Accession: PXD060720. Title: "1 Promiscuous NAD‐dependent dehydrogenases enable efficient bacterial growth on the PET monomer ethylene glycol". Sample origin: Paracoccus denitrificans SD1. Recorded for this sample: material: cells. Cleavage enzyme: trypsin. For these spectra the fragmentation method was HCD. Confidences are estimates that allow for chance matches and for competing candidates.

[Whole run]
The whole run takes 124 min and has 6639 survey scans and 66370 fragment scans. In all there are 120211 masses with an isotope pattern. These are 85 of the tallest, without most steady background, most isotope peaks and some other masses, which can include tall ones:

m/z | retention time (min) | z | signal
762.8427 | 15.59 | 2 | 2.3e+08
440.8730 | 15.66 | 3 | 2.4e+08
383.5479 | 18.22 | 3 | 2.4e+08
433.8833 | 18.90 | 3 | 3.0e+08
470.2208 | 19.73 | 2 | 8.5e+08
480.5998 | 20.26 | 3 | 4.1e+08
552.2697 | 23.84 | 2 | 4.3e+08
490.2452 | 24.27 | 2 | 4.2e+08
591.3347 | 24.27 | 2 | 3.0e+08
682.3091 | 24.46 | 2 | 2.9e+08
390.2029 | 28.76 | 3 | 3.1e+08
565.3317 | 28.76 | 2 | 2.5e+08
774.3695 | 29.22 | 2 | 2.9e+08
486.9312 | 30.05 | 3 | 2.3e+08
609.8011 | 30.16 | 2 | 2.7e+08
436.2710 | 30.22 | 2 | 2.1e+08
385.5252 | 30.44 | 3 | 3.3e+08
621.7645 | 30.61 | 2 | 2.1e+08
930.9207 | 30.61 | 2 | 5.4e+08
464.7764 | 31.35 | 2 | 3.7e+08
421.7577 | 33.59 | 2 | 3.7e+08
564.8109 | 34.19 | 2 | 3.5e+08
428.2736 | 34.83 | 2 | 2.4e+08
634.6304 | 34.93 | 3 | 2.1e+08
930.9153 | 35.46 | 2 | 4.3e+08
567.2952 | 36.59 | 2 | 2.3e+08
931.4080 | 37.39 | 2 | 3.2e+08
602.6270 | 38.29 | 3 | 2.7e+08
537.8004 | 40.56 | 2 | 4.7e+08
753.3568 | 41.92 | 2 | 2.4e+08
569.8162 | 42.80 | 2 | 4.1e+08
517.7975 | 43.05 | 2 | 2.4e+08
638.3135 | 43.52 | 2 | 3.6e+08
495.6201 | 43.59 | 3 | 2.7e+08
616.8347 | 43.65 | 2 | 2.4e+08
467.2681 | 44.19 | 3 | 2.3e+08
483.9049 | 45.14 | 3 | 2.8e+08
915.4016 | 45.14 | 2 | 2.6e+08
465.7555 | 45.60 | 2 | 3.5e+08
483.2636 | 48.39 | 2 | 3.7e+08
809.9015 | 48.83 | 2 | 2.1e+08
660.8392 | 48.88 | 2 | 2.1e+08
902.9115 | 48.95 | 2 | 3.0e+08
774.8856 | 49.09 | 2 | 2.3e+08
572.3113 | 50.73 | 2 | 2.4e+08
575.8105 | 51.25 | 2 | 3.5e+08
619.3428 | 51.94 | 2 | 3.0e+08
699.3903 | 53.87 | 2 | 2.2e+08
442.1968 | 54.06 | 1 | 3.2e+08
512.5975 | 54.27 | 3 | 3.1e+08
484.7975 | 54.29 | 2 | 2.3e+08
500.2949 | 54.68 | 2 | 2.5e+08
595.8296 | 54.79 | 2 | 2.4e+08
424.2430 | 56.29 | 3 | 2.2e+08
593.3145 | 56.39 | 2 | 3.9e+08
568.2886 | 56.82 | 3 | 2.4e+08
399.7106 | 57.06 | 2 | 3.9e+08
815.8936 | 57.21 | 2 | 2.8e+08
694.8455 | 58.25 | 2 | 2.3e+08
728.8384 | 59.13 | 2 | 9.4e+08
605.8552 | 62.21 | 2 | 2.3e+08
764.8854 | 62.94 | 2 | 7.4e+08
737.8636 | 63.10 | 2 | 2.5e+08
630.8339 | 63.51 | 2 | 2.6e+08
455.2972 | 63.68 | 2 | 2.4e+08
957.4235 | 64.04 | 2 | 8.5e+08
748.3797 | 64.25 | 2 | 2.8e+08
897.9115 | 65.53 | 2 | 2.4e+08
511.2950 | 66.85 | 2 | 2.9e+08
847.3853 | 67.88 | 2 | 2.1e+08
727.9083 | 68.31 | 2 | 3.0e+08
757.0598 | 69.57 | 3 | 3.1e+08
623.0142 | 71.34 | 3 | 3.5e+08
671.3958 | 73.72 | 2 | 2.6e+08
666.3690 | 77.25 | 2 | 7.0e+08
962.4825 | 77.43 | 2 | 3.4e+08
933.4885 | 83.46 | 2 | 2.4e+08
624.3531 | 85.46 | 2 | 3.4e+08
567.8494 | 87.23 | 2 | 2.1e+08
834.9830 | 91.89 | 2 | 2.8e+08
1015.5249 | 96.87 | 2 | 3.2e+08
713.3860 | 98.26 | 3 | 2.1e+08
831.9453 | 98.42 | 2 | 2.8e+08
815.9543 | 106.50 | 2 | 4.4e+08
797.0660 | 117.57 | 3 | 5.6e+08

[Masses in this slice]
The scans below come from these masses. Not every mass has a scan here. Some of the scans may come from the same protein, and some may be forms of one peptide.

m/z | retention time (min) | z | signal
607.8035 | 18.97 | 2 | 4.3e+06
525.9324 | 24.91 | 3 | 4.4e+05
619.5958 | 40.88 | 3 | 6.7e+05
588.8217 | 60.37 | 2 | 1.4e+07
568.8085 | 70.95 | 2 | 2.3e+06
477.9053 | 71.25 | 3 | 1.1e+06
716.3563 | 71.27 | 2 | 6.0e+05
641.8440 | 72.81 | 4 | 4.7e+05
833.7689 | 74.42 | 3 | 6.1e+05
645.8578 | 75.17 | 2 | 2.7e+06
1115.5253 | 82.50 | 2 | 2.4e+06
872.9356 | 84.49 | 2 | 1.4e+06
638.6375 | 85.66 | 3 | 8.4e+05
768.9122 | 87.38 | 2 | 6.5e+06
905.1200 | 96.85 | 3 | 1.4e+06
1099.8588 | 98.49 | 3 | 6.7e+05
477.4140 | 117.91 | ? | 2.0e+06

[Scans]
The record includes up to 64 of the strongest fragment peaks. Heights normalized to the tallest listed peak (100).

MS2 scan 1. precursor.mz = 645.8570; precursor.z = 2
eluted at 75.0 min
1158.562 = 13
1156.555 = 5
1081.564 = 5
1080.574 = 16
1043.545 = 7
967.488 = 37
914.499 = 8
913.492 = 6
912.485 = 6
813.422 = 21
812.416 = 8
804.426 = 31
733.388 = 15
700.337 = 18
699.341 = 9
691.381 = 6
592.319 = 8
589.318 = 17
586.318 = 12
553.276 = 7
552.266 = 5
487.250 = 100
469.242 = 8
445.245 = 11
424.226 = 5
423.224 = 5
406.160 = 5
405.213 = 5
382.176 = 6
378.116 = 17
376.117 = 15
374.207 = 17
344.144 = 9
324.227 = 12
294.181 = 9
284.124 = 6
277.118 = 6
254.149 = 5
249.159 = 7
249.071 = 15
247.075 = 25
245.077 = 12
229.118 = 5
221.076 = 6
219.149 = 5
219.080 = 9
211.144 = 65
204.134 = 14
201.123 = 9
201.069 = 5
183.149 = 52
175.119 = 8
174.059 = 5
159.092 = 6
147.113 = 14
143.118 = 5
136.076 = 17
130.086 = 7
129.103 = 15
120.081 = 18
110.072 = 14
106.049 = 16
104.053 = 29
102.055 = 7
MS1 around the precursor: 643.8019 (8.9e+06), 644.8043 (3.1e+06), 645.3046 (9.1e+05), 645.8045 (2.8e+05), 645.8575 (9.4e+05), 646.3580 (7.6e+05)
Fragment ions:
mz,ion
147.11,y1 +K
204.13,y2 +G
487.25,y5 +PGE
586.32,y6 +V
733.39,y7 +F
804.43,y8 +A
967.49,y9 +Y
1080.57,y10 +L
589.32,y11++ +P
211.14,b2 +LP
324.23,b3 +L
129.10,y1-H2O
130.09,y1-NH3
469.24,y5-H2O
183.15,a2
254.15,internal-VPG
284.12,internal-PGE
374.21,internal-PLY
382.18,internal-YAF
445.25,internal-PLYA
691.38,internal-PLYAFV
102.06,imm. E
120.08,imm. F
136.08,imm. Y
Leading candidate: LPLYAFVPGEGK
Estimated probability: 99%
Other contenders: none in contention
Protein: DEAD/DEAH box helicase domain protein (Pden_1527, A1B283)

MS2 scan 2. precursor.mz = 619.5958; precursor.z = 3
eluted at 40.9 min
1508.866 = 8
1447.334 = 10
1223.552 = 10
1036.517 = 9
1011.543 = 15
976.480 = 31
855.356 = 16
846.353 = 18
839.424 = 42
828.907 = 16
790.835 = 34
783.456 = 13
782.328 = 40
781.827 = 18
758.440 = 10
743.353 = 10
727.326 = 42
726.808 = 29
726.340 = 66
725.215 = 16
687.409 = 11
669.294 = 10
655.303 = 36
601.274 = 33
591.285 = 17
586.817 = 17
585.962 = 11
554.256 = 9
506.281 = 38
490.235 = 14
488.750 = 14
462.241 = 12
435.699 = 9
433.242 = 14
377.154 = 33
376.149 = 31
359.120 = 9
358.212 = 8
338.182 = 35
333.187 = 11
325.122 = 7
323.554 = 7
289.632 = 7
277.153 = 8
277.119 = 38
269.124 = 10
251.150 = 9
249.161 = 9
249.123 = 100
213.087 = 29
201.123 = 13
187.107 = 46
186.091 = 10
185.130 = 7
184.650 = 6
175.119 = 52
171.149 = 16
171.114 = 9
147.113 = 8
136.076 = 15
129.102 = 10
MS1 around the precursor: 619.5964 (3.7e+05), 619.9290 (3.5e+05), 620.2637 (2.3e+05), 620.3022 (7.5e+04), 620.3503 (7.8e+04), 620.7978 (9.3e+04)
Fragment ions:
mz,ion
175.12,y1 +R
338.18,y2 +Y
554.26,y4 +SE
655.30,y5 +T
726.34,y6 +A
839.42,y7 +L
976.48,y8 +H
488.75,y8++
669.29,y11++ +DMD
726.81,y12++ +D
790.84,y13++ +Q
855.36,y14++ +E
277.12,b2 +FE
781.83,y13-H2O++
782.33,y13-NH3++
846.35,y14-H2O++
249.12,a2
185.13,internal-LA
251.15,internal-HL
359.12,internal-QDD
136.08,imm. Y
Leading candidate: FEQDDMDHLATSEYR
Estimated probability: 99%
Other contenders: none in contention
Protein: DEAD/DEAH box helicase domain protein (Pden_1527, A1B283)

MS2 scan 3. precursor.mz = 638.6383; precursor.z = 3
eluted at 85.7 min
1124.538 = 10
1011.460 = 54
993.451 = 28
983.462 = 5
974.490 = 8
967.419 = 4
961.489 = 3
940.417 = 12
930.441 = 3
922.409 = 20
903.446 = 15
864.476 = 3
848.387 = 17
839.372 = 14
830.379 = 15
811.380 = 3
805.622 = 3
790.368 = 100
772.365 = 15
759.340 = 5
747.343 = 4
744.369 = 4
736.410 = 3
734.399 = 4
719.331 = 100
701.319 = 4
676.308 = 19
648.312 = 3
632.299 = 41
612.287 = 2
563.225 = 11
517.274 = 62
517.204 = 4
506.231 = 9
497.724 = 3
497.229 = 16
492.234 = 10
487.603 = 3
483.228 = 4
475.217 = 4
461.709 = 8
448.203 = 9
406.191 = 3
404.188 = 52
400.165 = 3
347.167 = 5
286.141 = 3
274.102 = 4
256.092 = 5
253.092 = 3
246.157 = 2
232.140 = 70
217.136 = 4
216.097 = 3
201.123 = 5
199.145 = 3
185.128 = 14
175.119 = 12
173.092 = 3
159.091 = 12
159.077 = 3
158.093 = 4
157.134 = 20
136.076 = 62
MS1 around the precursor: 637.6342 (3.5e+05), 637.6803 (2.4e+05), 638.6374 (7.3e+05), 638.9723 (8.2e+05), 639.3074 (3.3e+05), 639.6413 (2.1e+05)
Fragment ions:
mz,ion
175.12,y1 +R
232.14,y2 +G
347.17,y3 +D
404.19,y4 +G
517.27,y5 +L
632.30,y6 +D
719.33,y7 +S
790.37,y8 +A
903.45,y9 +I
974.49,y10 +A
563.23,b4
676.31,b5 +L
839.37,b6 +Y
940.42,b7 +T
1011.46,b8 +A
506.23,b8++
1124.54,b9 +I
158.09,y1-NH3
701.32,y7-H2O
772.37,y8-H2O
922.41,b7-H2O
461.71,b7-H2O++
993.45,b8-H2O
497.23,b8-H2O++
648.31,a5
811.38,a6
983.46,a8
157.13,internal-AI-CO
159.08,internal-AS
173.09,internal-TA
185.13,internal-AI
253.09,internal-HD
256.09,internal-ASD-H2O
274.10,internal-ASD
286.14,internal-DLG
136.08,imm. Y
Leading candidate: YFHDLYTAIASDLGDGR
Estimated probability: 99%
Other contenders: none in contention
Protein: DEAD/DEAH box helicase domain protein (Pden_1527, A1B283)

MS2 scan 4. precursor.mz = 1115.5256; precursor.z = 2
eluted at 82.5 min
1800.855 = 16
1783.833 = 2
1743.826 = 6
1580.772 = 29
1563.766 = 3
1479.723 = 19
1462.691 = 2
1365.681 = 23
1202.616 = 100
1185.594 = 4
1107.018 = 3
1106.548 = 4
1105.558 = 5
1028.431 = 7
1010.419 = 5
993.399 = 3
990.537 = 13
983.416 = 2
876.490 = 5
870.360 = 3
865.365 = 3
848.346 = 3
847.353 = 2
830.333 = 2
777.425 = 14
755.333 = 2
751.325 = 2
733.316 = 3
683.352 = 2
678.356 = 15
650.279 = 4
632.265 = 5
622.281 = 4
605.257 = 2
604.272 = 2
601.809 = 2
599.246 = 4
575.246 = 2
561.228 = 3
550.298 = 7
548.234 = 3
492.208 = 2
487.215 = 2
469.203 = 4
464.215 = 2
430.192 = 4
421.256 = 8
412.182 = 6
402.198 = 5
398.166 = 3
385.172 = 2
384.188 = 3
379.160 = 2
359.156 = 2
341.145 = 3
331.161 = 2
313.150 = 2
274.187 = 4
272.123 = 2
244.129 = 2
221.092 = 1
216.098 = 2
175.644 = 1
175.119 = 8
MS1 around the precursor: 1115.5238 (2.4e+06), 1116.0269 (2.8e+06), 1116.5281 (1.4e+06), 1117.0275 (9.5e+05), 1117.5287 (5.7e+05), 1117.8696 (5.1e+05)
Fragment ions: none made
Leading candidate: unassigned

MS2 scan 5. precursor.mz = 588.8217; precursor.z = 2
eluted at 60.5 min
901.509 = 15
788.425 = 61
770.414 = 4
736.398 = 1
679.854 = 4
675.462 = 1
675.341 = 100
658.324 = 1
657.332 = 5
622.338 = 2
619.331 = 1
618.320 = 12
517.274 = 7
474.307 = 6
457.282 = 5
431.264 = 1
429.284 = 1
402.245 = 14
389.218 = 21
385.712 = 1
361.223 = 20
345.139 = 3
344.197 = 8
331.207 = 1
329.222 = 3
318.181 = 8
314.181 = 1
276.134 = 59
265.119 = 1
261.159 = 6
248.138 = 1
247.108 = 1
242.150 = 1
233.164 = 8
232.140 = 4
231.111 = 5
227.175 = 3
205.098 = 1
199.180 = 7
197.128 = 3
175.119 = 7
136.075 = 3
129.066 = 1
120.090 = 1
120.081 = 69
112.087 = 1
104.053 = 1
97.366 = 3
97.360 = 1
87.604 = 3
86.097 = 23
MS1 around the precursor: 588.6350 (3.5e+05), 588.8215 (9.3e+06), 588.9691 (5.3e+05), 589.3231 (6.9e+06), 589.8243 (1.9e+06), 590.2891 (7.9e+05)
Fragment ions:
mz,ion
175.12,y1 +R
232.14,y2 +G
331.21,y3 +V
402.25,y4 +A
517.27,y5 +D
618.32,y6 +T
675.34,y7 +G
788.43,y8 +L
901.51,y9 +L
129.07,b2 +AG
276.13,b3 +F
389.22,b4 +L
314.18,y3-NH3
657.33,y7-H2O
770.41,y8-H2O
385.71,y8-H2O++
248.14,a3
361.22,a4
199.18,internal-LL-CO
205.10,internal-GF
227.18,internal-LL
233.16,internal-FL-CO
261.16,internal-FL
318.18,internal-GFL
345.14,internal-GTDA
431.26,internal-GFLL
86.10,imm. L/I
112.09,imm. R-NH3
120.08,imm. F
Leading candidate: AGFLLGTDAVGR
Estimated probability: 99%
Other contenders: none in contention
Protein: Binding-protein-dependent transport systems inner membrane component (Pden_1669, A1B2M2)

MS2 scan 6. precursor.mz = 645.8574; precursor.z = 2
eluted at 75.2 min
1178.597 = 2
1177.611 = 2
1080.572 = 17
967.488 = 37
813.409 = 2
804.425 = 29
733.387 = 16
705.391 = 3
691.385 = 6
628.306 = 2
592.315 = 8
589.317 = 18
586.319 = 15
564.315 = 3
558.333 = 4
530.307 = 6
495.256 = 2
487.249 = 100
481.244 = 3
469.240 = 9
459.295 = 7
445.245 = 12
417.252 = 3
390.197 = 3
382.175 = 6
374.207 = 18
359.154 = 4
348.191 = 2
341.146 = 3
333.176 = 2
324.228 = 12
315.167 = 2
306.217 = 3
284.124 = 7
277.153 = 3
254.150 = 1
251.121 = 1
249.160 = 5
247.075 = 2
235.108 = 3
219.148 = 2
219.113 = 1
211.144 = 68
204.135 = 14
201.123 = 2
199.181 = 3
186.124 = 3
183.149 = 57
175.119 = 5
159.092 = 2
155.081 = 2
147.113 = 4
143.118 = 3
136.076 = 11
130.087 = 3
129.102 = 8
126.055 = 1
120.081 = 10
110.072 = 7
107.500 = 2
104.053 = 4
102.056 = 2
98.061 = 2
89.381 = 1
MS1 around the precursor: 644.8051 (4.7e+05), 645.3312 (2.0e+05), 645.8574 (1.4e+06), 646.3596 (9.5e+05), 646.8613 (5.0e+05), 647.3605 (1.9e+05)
Same precursor as scan 1 and at about the same time. Recurring here: scan 1's y2, y5, y6, y7, y8, y9, y10 and y11++.
Fragment ions:
mz,ion
147.11,y1 +K
204.14,y2 +G
333.18,y3 +E
390.20,y4 +G
487.25,y5 +P
586.32,y6 +V
733.39,y7 +F
804.43,y8 +A
967.49,y9 +Y
1080.57,y10 +L
589.32,y11++ +P
211.14,b2 +LP
324.23,b3 +L
558.33,b5 +YA
705.39,b6 +F
129.10,y1-H2O
130.09,y1-NH3
186.12,y2-H2O
315.17,y3-H2O
469.24,y5-H2O
306.22,b3-H2O
183.15,a2
155.08,internal-PG
219.11,internal-AF
235.11,internal-YA
249.16,internal-LY-CO
254.15,internal-VPG
277.15,internal-LY
284.12,internal-PGE
341.15,internal-PGEG
348.19,internal-LYA
374.21,internal-PLY
382.18,internal-YAF
445.25,internal-PLYA
481.24,internal-YAFV
592.32,internal-PLYAF
691.39,internal-PLYAFV
102.06,imm. E
120.08,imm. F
136.08,imm. Y
Leading candidate: LPLYAFVPGEGK
Estimated probability: 99%
Other contenders: none in contention
Protein: DEAD/DEAH box helicase domain protein (Pden_1527, A1B283)

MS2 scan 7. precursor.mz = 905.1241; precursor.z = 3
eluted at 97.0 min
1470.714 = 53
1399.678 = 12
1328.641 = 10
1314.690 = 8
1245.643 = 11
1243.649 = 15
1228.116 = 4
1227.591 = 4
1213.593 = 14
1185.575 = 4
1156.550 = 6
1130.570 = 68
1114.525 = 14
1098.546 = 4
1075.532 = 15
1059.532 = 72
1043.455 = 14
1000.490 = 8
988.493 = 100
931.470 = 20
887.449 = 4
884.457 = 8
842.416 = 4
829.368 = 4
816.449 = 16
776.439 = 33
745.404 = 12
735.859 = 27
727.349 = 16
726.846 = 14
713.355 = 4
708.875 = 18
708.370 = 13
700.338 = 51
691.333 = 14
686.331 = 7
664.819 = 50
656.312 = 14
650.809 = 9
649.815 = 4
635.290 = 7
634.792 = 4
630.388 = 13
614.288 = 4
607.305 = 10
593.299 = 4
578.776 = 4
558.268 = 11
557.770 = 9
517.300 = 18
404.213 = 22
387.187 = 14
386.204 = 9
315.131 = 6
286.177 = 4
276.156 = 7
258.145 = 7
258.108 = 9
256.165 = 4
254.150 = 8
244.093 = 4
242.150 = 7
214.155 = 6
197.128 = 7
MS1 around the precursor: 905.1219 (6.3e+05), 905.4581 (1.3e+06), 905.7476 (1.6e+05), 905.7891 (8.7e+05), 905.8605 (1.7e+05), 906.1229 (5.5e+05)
Fragment ions:
mz,ion
276.16,y2 +EK
404.21,y3 +Q
517.30,y4 +L
630.39,y5 +L
745.40,y6 +D
816.45,y7 +A
931.47,y8 +D
988.49,y9 +G
1059.53,y10 +A
1130.57,y11 +A
1243.65,y12 +I
1314.69,y13 +A
286.18,b3 +TAL
1000.49,b9
1114.53,b10 +N
557.77,b10++
1213.59,b11 +V
607.31,b11++
1328.64,b12 +D
664.82,b12++
1399.68,b13 +A
700.34,b13++
1470.71,b14 +A
735.86,b14++
258.15,y2-H2O
386.20,y3-H2O
387.19,y3-NH3
656.31,b12-NH3++
691.33,b13-H2O++
726.85,b14-H2O++
727.35,b14-NH3++
214.16,internal-LQ-CO
242.15,internal-LQ
244.09,internal-EN
256.17,internal-AAI
258.11,internal-QE
315.13,internal-AAGD
558.27,b10++ isotope
Leading candidate: TALGLMHFENVDAAIAAGDADLLQEK
Estimated probability: 99%
Other contenders: none in contention
Protein: DEAD/DEAH box helicase domain protein (Pden_1527, A1B283)

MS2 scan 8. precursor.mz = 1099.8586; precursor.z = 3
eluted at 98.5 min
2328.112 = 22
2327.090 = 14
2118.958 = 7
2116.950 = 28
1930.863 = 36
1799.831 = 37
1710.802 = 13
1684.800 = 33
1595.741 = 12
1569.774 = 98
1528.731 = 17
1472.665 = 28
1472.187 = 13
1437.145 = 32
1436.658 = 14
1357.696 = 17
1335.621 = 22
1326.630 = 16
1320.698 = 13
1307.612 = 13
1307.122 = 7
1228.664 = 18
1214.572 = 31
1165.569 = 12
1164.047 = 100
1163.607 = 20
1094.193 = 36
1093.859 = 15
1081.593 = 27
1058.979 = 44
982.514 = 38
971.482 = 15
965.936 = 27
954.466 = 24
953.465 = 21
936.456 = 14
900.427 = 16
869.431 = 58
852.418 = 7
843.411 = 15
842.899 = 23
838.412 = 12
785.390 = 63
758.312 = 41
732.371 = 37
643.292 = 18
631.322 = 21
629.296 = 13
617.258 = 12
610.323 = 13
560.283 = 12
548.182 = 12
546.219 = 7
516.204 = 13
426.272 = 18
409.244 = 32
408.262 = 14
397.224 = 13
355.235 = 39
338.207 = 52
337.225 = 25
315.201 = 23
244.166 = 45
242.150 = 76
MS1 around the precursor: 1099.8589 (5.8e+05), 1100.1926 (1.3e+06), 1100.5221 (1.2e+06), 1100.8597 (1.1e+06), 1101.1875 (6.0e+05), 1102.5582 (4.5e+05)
Fragment ions:
mz,ion
244.17,y2 +PK
315.20,y3 +A
560.28,y5 +MN
631.32,y6 +A
732.37,y7 +T
869.43,y8 +H
982.51,y9 +L
1081.59,y10 +V
1228.66,y11 +F
1357.70,y12 +E
1569.77,y14 +PD
785.39,y14++
1684.80,y15 +D
842.90,y15++
1799.83,y16 +N(deam)
900.43,y16++
1930.86,y17 +M
965.94,y17++
2116.95,y18 +W
1058.98,y18++
2327.09,y20 +PI
1164.05,y20++
1214.57,y21++ +T
1307.12,y23++ +GQ
1335.62,y24++ +G
1436.66,y26++ +SD
1472.19,y27++ +A
242.15,b2 +QI
355.24,b3 +L
426.27,b4 +A
971.48,b10
1326.63,y24-H2O++
337.23,b3-H2O
338.21,b3-NH3
408.26,b4-H2O
409.24,b4-NH3
610.32,b6-H2O
852.42,b9-H2O
953.47,b10-H2O
1163.61,b12-H2O
1595.74,b15-H2O
1093.86,p-H2O+++
1094.19,p-NH3+++
397.22,internal-PIW
548.18,internal-WMN(deam)D
643.29,internal-PIWMN(deam)
954.47,b10-H2O isotope
2328.11,y20 isotope
Leading candidate: QILASDGGQTPIWMN(deam)DPDEFVLHTAMNAPK
Estimated probability: 99%
Other contenders: none in contention
Protein: DEAD/DEAH box helicase domain protein (Pden_1527, A1B283)

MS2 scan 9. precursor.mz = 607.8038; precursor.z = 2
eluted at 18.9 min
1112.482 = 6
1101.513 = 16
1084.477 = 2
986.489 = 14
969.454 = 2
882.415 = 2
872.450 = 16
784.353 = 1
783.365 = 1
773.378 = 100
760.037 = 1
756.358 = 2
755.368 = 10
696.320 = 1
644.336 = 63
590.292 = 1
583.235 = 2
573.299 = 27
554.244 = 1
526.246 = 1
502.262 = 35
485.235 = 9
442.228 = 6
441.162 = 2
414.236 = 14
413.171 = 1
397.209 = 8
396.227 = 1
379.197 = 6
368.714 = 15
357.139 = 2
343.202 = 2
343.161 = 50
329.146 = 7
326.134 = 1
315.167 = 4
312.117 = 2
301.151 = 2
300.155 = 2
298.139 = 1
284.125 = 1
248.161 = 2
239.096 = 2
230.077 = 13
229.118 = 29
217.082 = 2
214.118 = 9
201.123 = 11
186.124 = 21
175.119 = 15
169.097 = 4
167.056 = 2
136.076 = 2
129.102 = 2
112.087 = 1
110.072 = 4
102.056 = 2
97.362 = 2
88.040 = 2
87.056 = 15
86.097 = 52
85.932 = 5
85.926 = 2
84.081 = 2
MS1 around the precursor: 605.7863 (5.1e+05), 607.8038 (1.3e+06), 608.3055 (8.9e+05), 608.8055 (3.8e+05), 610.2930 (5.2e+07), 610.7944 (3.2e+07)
Fragment ions:
mz,ion
175.12,y1 +R
502.26,y4 +PTE
573.30,y5 +A
644.34,y6 +A
773.38,y7 +E
872.45,y8 +V
986.49,y9 +N
1101.51,y10 +D
229.12,b2 +ID
343.16,b3 +N
442.23,b4 +V
485.24,y4-NH3
755.37,y7-H2O
756.36,y7-NH3
969.45,y9-NH3
326.13,b3-NH3
554.24,b5-NH3
696.32,b7-NH3
201.12,a2
315.17,a3
414.24,a4
169.10,internal-AP
186.12,internal-NV-CO
214.12,internal-NV
230.08,internal-DN
300.16,internal-VEA
329.15,internal-DNV
86.10,imm. L/I
87.06,imm. N
88.04,imm. D
102.06,imm. E
112.09,imm. R-NH3
Leading candidate: IDNVEAAPTER
Estimated probability: 99%
Other contenders: none in contention
Protein: DEAD/DEAH box helicase domain protein (Pden_1527, A1B283)

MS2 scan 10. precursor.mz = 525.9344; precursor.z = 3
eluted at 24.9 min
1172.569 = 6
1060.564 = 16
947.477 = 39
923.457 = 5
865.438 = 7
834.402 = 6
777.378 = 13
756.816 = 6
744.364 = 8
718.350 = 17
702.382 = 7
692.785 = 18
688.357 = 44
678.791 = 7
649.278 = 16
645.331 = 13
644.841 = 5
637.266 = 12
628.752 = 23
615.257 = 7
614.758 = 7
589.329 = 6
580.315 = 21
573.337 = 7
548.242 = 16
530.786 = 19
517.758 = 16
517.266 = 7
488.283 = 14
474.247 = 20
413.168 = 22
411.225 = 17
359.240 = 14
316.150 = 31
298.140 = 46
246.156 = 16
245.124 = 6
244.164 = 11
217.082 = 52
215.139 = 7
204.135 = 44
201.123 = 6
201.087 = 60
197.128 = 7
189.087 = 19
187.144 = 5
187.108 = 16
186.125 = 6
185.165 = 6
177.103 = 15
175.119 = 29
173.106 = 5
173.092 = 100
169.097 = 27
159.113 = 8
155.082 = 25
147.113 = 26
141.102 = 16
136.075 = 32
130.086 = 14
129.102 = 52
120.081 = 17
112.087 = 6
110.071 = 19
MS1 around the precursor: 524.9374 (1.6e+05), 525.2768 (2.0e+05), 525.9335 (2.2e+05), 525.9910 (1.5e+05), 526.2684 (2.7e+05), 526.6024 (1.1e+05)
Fragment ions: none made
Leading candidate: not identified

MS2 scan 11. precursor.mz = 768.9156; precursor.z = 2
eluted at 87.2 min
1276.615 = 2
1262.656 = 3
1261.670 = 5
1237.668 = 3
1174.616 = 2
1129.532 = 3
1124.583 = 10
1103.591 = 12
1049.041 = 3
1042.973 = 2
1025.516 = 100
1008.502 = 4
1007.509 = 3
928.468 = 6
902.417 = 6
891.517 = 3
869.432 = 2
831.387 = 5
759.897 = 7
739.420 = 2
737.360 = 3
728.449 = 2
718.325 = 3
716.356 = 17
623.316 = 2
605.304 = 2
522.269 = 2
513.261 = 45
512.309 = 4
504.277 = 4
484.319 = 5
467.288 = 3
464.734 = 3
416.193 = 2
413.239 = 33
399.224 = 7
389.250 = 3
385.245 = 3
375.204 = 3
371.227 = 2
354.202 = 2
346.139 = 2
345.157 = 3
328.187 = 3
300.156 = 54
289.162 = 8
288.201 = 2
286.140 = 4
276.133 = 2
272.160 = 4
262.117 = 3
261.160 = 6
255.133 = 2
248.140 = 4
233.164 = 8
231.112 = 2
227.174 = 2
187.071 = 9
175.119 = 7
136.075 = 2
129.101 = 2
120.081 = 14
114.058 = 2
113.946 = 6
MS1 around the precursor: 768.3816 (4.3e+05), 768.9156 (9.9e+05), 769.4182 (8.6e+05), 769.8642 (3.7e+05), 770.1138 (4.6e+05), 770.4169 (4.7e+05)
Fragment ions:
mz,ion
175.12,y1 +R
289.16,y3 +GG
718.33,y6 +WQD
928.47,y8 +PI
464.73,y8++
1025.52,y9 +P
513.26,y9++
1124.58,y10 +V
1237.67,y11 +L
187.07,b2 +DA
300.16,b3 +L
413.24,b4 +L
512.31,b5 +V
1007.51,y9-H2O
272.16,a3
385.25,a4
227.17,internal-LL
737.36,internal-PPIWQD
Leading candidate: DALLVPPIWQDGGR
Estimated probability: 90%
Other contenders: none in contention
Protein: Binding-protein-dependent transport systems inner membrane component (Pden_1669, A1B2M2)

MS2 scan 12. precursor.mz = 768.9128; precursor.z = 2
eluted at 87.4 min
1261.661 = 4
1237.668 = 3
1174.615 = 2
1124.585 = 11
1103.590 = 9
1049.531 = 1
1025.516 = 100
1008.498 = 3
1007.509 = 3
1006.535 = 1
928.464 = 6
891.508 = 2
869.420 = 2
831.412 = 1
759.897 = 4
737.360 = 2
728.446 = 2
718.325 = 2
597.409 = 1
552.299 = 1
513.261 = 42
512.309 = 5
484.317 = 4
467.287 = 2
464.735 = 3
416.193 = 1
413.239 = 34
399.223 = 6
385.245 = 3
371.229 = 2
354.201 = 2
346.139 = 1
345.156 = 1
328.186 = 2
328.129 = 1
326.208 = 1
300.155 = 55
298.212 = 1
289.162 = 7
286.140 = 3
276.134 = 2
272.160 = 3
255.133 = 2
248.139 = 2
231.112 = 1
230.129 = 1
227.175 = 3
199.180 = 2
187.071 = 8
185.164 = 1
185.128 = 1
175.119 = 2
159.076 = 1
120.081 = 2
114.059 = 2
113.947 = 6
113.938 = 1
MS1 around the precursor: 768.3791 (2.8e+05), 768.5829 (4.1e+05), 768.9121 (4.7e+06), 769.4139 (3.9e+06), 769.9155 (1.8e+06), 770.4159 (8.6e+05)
Same precursor as scan 11 and at about the same time. The peaks in common include that scan's y3, y6, y8, y8++, y9, y9++, y10 and y11.
Fragment ions:
mz,ion
175.12,y1 +R
289.16,y3 +GG
718.33,y6 +WQD
831.41,y7 +I
928.46,y8 +P
464.74,y8++
1025.52,y9 +P
513.26,y9++
1124.59,y10 +V
1237.67,y11 +L
187.07,b2 +DA
300.16,b3 +L
413.24,b4 +L
512.31,b5 +V
1007.51,y9-H2O
1008.50,y9-NH3
159.08,a2
272.16,a3
385.25,a4
185.13,internal-AL
199.18,internal-LL-CO
227.18,internal-LL
298.21,internal-ALL
737.36,internal-PPIWQD
Leading candidate: DALLVPPIWQDGGR
Estimated probability: 99%
Other contenders: none in contention
Protein: Binding-protein-dependent transport systems inner membrane component (Pden_1669, A1B2M2)

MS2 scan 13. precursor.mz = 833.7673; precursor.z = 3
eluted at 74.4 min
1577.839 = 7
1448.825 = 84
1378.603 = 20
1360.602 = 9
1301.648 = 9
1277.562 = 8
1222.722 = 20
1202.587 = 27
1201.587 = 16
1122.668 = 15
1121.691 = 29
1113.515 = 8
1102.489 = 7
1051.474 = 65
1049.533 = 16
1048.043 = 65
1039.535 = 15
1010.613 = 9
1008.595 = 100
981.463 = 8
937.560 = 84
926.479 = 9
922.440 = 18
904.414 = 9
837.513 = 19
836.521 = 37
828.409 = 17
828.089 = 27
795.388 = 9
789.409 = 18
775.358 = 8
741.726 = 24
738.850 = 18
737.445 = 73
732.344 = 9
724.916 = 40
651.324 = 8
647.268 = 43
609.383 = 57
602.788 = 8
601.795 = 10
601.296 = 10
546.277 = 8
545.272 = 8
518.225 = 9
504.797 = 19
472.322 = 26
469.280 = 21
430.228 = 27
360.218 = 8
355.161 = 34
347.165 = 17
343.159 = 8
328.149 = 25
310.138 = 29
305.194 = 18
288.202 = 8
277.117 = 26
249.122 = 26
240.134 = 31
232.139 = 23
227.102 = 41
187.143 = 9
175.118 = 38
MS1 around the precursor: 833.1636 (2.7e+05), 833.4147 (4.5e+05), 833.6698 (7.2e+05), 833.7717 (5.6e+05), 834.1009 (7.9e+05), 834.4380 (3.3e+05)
Fragment ions:
mz,ion
175.12,y1 +R
288.20,y2 +L
472.32,y4 +AL
609.38,y5 +H
305.19,y5++
737.45,y6 +Q
836.52,y7 +V
937.56,y8 +T
469.28,y8++
1008.60,y9 +A
504.80,y9++
1121.69,y10 +I
1222.72,y11 +T
1448.83,y13 +PE
724.92,y13++
1577.84,y14 +E
1048.04,y18++
741.73,y19+++ +K
277.12,b2 +FE
922.44,b7
1051.47,b8 +E
1277.56,b10 +PE
1378.60,b11 +T
926.48,y16-NH3++
1039.54,y18-NH3++
904.41,b7-H2O
1360.60,b11-H2O
249.12,a2
828.09,p-NH3+++
227.10,internal-PE
310.14,internal-PET-H2O
328.15,internal-PET
355.16,internal-PEQ
518.23,internal-PEQY
647.27,internal-PEQYE
Leading candidate: FEKPEQYEPETIATVQHALLR
Estimated probability: 99%
Other contenders: none in contention
Protein: DEAD/DEAH box helicase domain protein (Pden_1527, A1B283)

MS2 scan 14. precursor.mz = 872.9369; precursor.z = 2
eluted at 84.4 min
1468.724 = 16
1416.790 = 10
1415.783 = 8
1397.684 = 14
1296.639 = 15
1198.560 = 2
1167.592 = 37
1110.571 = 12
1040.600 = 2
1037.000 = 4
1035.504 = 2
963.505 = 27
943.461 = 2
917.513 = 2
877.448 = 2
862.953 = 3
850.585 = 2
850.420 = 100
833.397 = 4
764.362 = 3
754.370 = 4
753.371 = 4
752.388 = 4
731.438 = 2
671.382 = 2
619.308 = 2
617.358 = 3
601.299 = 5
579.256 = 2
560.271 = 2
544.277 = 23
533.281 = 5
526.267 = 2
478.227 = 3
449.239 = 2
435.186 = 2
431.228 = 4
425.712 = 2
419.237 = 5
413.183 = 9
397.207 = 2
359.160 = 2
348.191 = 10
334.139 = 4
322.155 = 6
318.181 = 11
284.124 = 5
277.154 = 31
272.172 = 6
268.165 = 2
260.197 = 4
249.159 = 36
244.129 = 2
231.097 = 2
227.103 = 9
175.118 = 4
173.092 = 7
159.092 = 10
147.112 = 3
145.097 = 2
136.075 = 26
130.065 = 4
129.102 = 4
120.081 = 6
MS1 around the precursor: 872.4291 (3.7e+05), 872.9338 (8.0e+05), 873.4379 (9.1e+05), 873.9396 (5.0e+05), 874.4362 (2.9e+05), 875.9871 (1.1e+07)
Fragment ions:
mz,ion
175.12,y1 +R
272.17,y2 +P
419.24,y3 +F
533.28,y4 +N
753.37,y6 +GY
850.42,y7 +P
425.71,y7++
963.51,y8 +L
1110.57,y9 +F
1167.59,y10 +G
1296.64,y11 +E
1397.68,y12 +T
1468.72,y13 +A
277.15,b2 +YL
348.19,b3 +A
449.24,b4 +T
833.40,y7-NH3
431.23,b4-H2O
560.27,b5-H2O
764.36,b7-H2O
877.45,b8-H2O
249.16,a2
145.10,internal-AT-CO
173.09,internal-AT
231.10,internal-TE
268.17,internal-LPG
318.18,internal-GFL
334.14,internal-EGF
435.19,internal-TEGF
579.26,internal-PGYNF
120.08,imm. F
136.08,imm. Y
Leading candidate: YLATEGFLPGYNFPR
Estimated probability: 99%
Other contenders: none in contention
Protein: DEAD/DEAH box helicase domain protein (Pden_1527, A1B283)

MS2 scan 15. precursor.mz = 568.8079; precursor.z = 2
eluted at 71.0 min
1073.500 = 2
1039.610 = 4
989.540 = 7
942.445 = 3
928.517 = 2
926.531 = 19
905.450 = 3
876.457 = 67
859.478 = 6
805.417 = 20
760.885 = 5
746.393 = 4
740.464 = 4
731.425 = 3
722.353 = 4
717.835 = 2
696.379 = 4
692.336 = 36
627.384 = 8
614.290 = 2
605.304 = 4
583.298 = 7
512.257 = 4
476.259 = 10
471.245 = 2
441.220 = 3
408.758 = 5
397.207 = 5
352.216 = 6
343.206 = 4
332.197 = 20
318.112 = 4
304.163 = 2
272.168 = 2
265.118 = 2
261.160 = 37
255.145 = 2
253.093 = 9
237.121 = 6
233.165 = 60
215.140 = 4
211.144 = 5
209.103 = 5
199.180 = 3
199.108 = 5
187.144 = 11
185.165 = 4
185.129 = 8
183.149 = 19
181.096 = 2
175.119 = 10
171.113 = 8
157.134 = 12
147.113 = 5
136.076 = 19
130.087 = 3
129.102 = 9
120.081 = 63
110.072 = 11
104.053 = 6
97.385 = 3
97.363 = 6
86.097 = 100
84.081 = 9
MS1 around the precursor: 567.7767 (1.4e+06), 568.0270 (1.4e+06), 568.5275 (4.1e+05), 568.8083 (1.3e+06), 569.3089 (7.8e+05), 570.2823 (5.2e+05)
Fragment ions:
mz,ion
175.12,y1 +R
272.17,y2 +P
476.26,y4 +FG
605.30,y5 +E
692.34,y6 +S
805.42,y7 +I
876.46,y8 +A
989.54,y9 +L
261.16,b2 +FL
332.20,b3 +A
255.15,y2-NH3
233.17,a2
157.13,internal-LA-CO
185.13,internal-LA
86.10,imm. L/I
120.08,imm. F
Leading candidate: FLAISEFGPR
Estimated probability: 99%
Other contenders: none in contention
Protein: DEAD/DEAH box helicase domain protein (Pden_1527, A1B283)

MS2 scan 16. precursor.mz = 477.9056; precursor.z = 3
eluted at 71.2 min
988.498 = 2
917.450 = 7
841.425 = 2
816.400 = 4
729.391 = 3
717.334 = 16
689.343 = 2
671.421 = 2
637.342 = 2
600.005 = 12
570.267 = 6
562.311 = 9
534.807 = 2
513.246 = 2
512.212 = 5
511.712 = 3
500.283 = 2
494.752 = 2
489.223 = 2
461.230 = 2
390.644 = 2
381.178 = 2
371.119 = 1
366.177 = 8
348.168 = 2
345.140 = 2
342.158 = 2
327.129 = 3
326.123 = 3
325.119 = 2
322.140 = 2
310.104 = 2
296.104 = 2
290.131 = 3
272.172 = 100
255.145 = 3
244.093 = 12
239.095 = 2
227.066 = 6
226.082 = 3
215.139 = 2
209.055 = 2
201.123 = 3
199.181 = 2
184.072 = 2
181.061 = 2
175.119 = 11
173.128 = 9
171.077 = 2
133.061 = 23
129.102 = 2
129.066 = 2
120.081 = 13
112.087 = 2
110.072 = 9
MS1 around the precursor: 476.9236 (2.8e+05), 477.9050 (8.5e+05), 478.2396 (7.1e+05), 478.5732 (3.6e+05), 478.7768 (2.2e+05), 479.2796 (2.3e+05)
Fragment ions:
mz,ion
175.12,y1 +R
272.17,y2 +P
500.28,y4 +ID
637.34,y5 +H
841.43,y7 +GF
988.50,y8 +F
494.75,y8++
244.09,b2 +DQ
345.14,b3 +T
255.15,y2-NH3
226.08,b2-H2O
227.07,b2-NH3
327.13,b3-H2O
173.13,internal-TV-CO
201.12,internal-TV
342.16,internal-GFH
366.18,internal-HID
489.22,internal-FGFH
513.25,internal-FHID
110.07,imm. H
112.09,imm. R-NH3
120.08,imm. F
Leading candidate: DQTVFGFHIDPR
Estimated probability: 99%
Other contenders: none in contention
Protein: DEAD/DEAH box helicase domain protein (Pden_1527, A1B283)

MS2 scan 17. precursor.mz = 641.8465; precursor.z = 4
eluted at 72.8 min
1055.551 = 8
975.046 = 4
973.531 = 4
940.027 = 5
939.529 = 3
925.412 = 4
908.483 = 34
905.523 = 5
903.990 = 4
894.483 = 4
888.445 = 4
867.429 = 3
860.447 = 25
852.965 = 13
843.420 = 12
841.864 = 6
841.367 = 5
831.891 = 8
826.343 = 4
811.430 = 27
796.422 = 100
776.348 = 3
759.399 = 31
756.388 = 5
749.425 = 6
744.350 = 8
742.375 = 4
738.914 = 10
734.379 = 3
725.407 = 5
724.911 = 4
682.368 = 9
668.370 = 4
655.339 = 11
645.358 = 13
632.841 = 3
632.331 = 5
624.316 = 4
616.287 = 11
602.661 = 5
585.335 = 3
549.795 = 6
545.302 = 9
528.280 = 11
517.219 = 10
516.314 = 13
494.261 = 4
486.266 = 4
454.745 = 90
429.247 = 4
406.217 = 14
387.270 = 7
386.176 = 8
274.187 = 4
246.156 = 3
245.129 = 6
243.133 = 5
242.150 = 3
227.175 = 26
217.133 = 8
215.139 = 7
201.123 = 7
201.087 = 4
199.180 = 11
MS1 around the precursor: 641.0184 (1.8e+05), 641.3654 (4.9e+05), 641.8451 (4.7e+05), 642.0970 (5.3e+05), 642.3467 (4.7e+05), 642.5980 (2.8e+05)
Fragment ions:
mz,ion
274.19,y2 +VR
387.27,y3 +L
516.31,y4 +E
645.36,y5 +E
759.40,y6 +N
860.45,y7 +T
973.53,y8 +I
939.53,y17++
975.05,y18++ +A
386.18,b3 +RND
517.22,b4 +M
616.29,b5 +V
744.35,b7 +AG
843.42,b8 +V
549.80,b10++ +VR
682.37,b13++ +PPA
738.91,b14++ +L
796.42,b15++ +D
852.97,b16++ +I
602.66,b17+++ +T
742.38,y6-NH3
894.48,b17-H2O++
215.14,internal-IT
243.13,internal-EL
494.26,internal-PPALD
940.03,y17++ isotope
Leading candidate: RNDMVAGVVRPPALDITNEELVR
Estimated probability: 99%
Other contenders: none in contention
Protein: DEAD/DEAH box helicase domain protein (Pden_1527, A1B283)
Looks chimeric with: ILFPPEVPVDR (2+), giving b2 227.18, y4 486.27, y5 585.34, y7 811.43, y8 908.48, y9 1055.55

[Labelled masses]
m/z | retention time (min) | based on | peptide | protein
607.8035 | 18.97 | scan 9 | IDNVEAAPTER | DEAD/DEAH box helicase domain protein (A1B283)
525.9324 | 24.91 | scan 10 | unknown | -
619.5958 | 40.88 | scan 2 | FEQDDMDHLATSEYR | DEAD/DEAH box helicase domain protein (A1B283)
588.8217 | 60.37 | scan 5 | AGFLLGTDAVGR | Binding-protein-dependent transport systems inner membrane component (A1B2M2)
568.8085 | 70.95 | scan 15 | FLAISEFGPR | DEAD/DEAH box helicase domain protein (A1B283)
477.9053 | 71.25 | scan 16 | DQTVFGFHIDPR | DEAD/DEAH box helicase domain protein (A1B283)
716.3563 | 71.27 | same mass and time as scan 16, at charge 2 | DQTVFGFHIDPR | DEAD/DEAH box helicase domain protein (A1B283)
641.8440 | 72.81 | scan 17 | RNDMVAGVVRPPALDITNEELVR | DEAD/DEAH box helicase domain protein (A1B283)
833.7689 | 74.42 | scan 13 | FEKPEQYEPETIATVQHALLR | DEAD/DEAH box helicase domain protein (A1B283)
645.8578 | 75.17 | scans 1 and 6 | LPLYAFVPGEGK | DEAD/DEAH box helicase domain protein (A1B283)
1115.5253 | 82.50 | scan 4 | unknown | -
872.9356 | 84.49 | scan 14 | YLATEGFLPGYNFPR | DEAD/DEAH box helicase domain protein (A1B283)
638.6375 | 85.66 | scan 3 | YFHDLYTAIASDLGDGR | DEAD/DEAH box helicase domain protein (A1B283)
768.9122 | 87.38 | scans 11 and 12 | DALLVPPIWQDGGR | Binding-protein-dependent transport systems inner membrane component (A1B2M2)
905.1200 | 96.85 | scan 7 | TALGLMHFENVDAAIAAGDADLLQEK | DEAD/DEAH box helicase domain protein (A1B283)
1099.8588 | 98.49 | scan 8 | QILASDGGQTPIWMN(deam)DPDEFVLHTAMNAPK | DEAD/DEAH box helicase domain protein (A1B283)
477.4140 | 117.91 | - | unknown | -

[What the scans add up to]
- Scans 1, 2, 3, 6, 7, 8, 9, 13, 14, 15, 16 and 17: 11 peptides of DEAD/DEAH box helicase domain protein (Pden_1527, A1B283). These scans cover residues 928-944, 973-987, 1067-1089, 1148-1177, 1247-1273, 1283-1292, 1362-1372, 1437-1448, 1489-1509 and 1565-1590 of its 1725 residues.
- Scans 5, 11 and 12: 2 peptides of Binding-protein-dependent transport systems inner membrane component (Pden_1669, A1B2M2). These scans cover residues 62-87 of its 300 residues.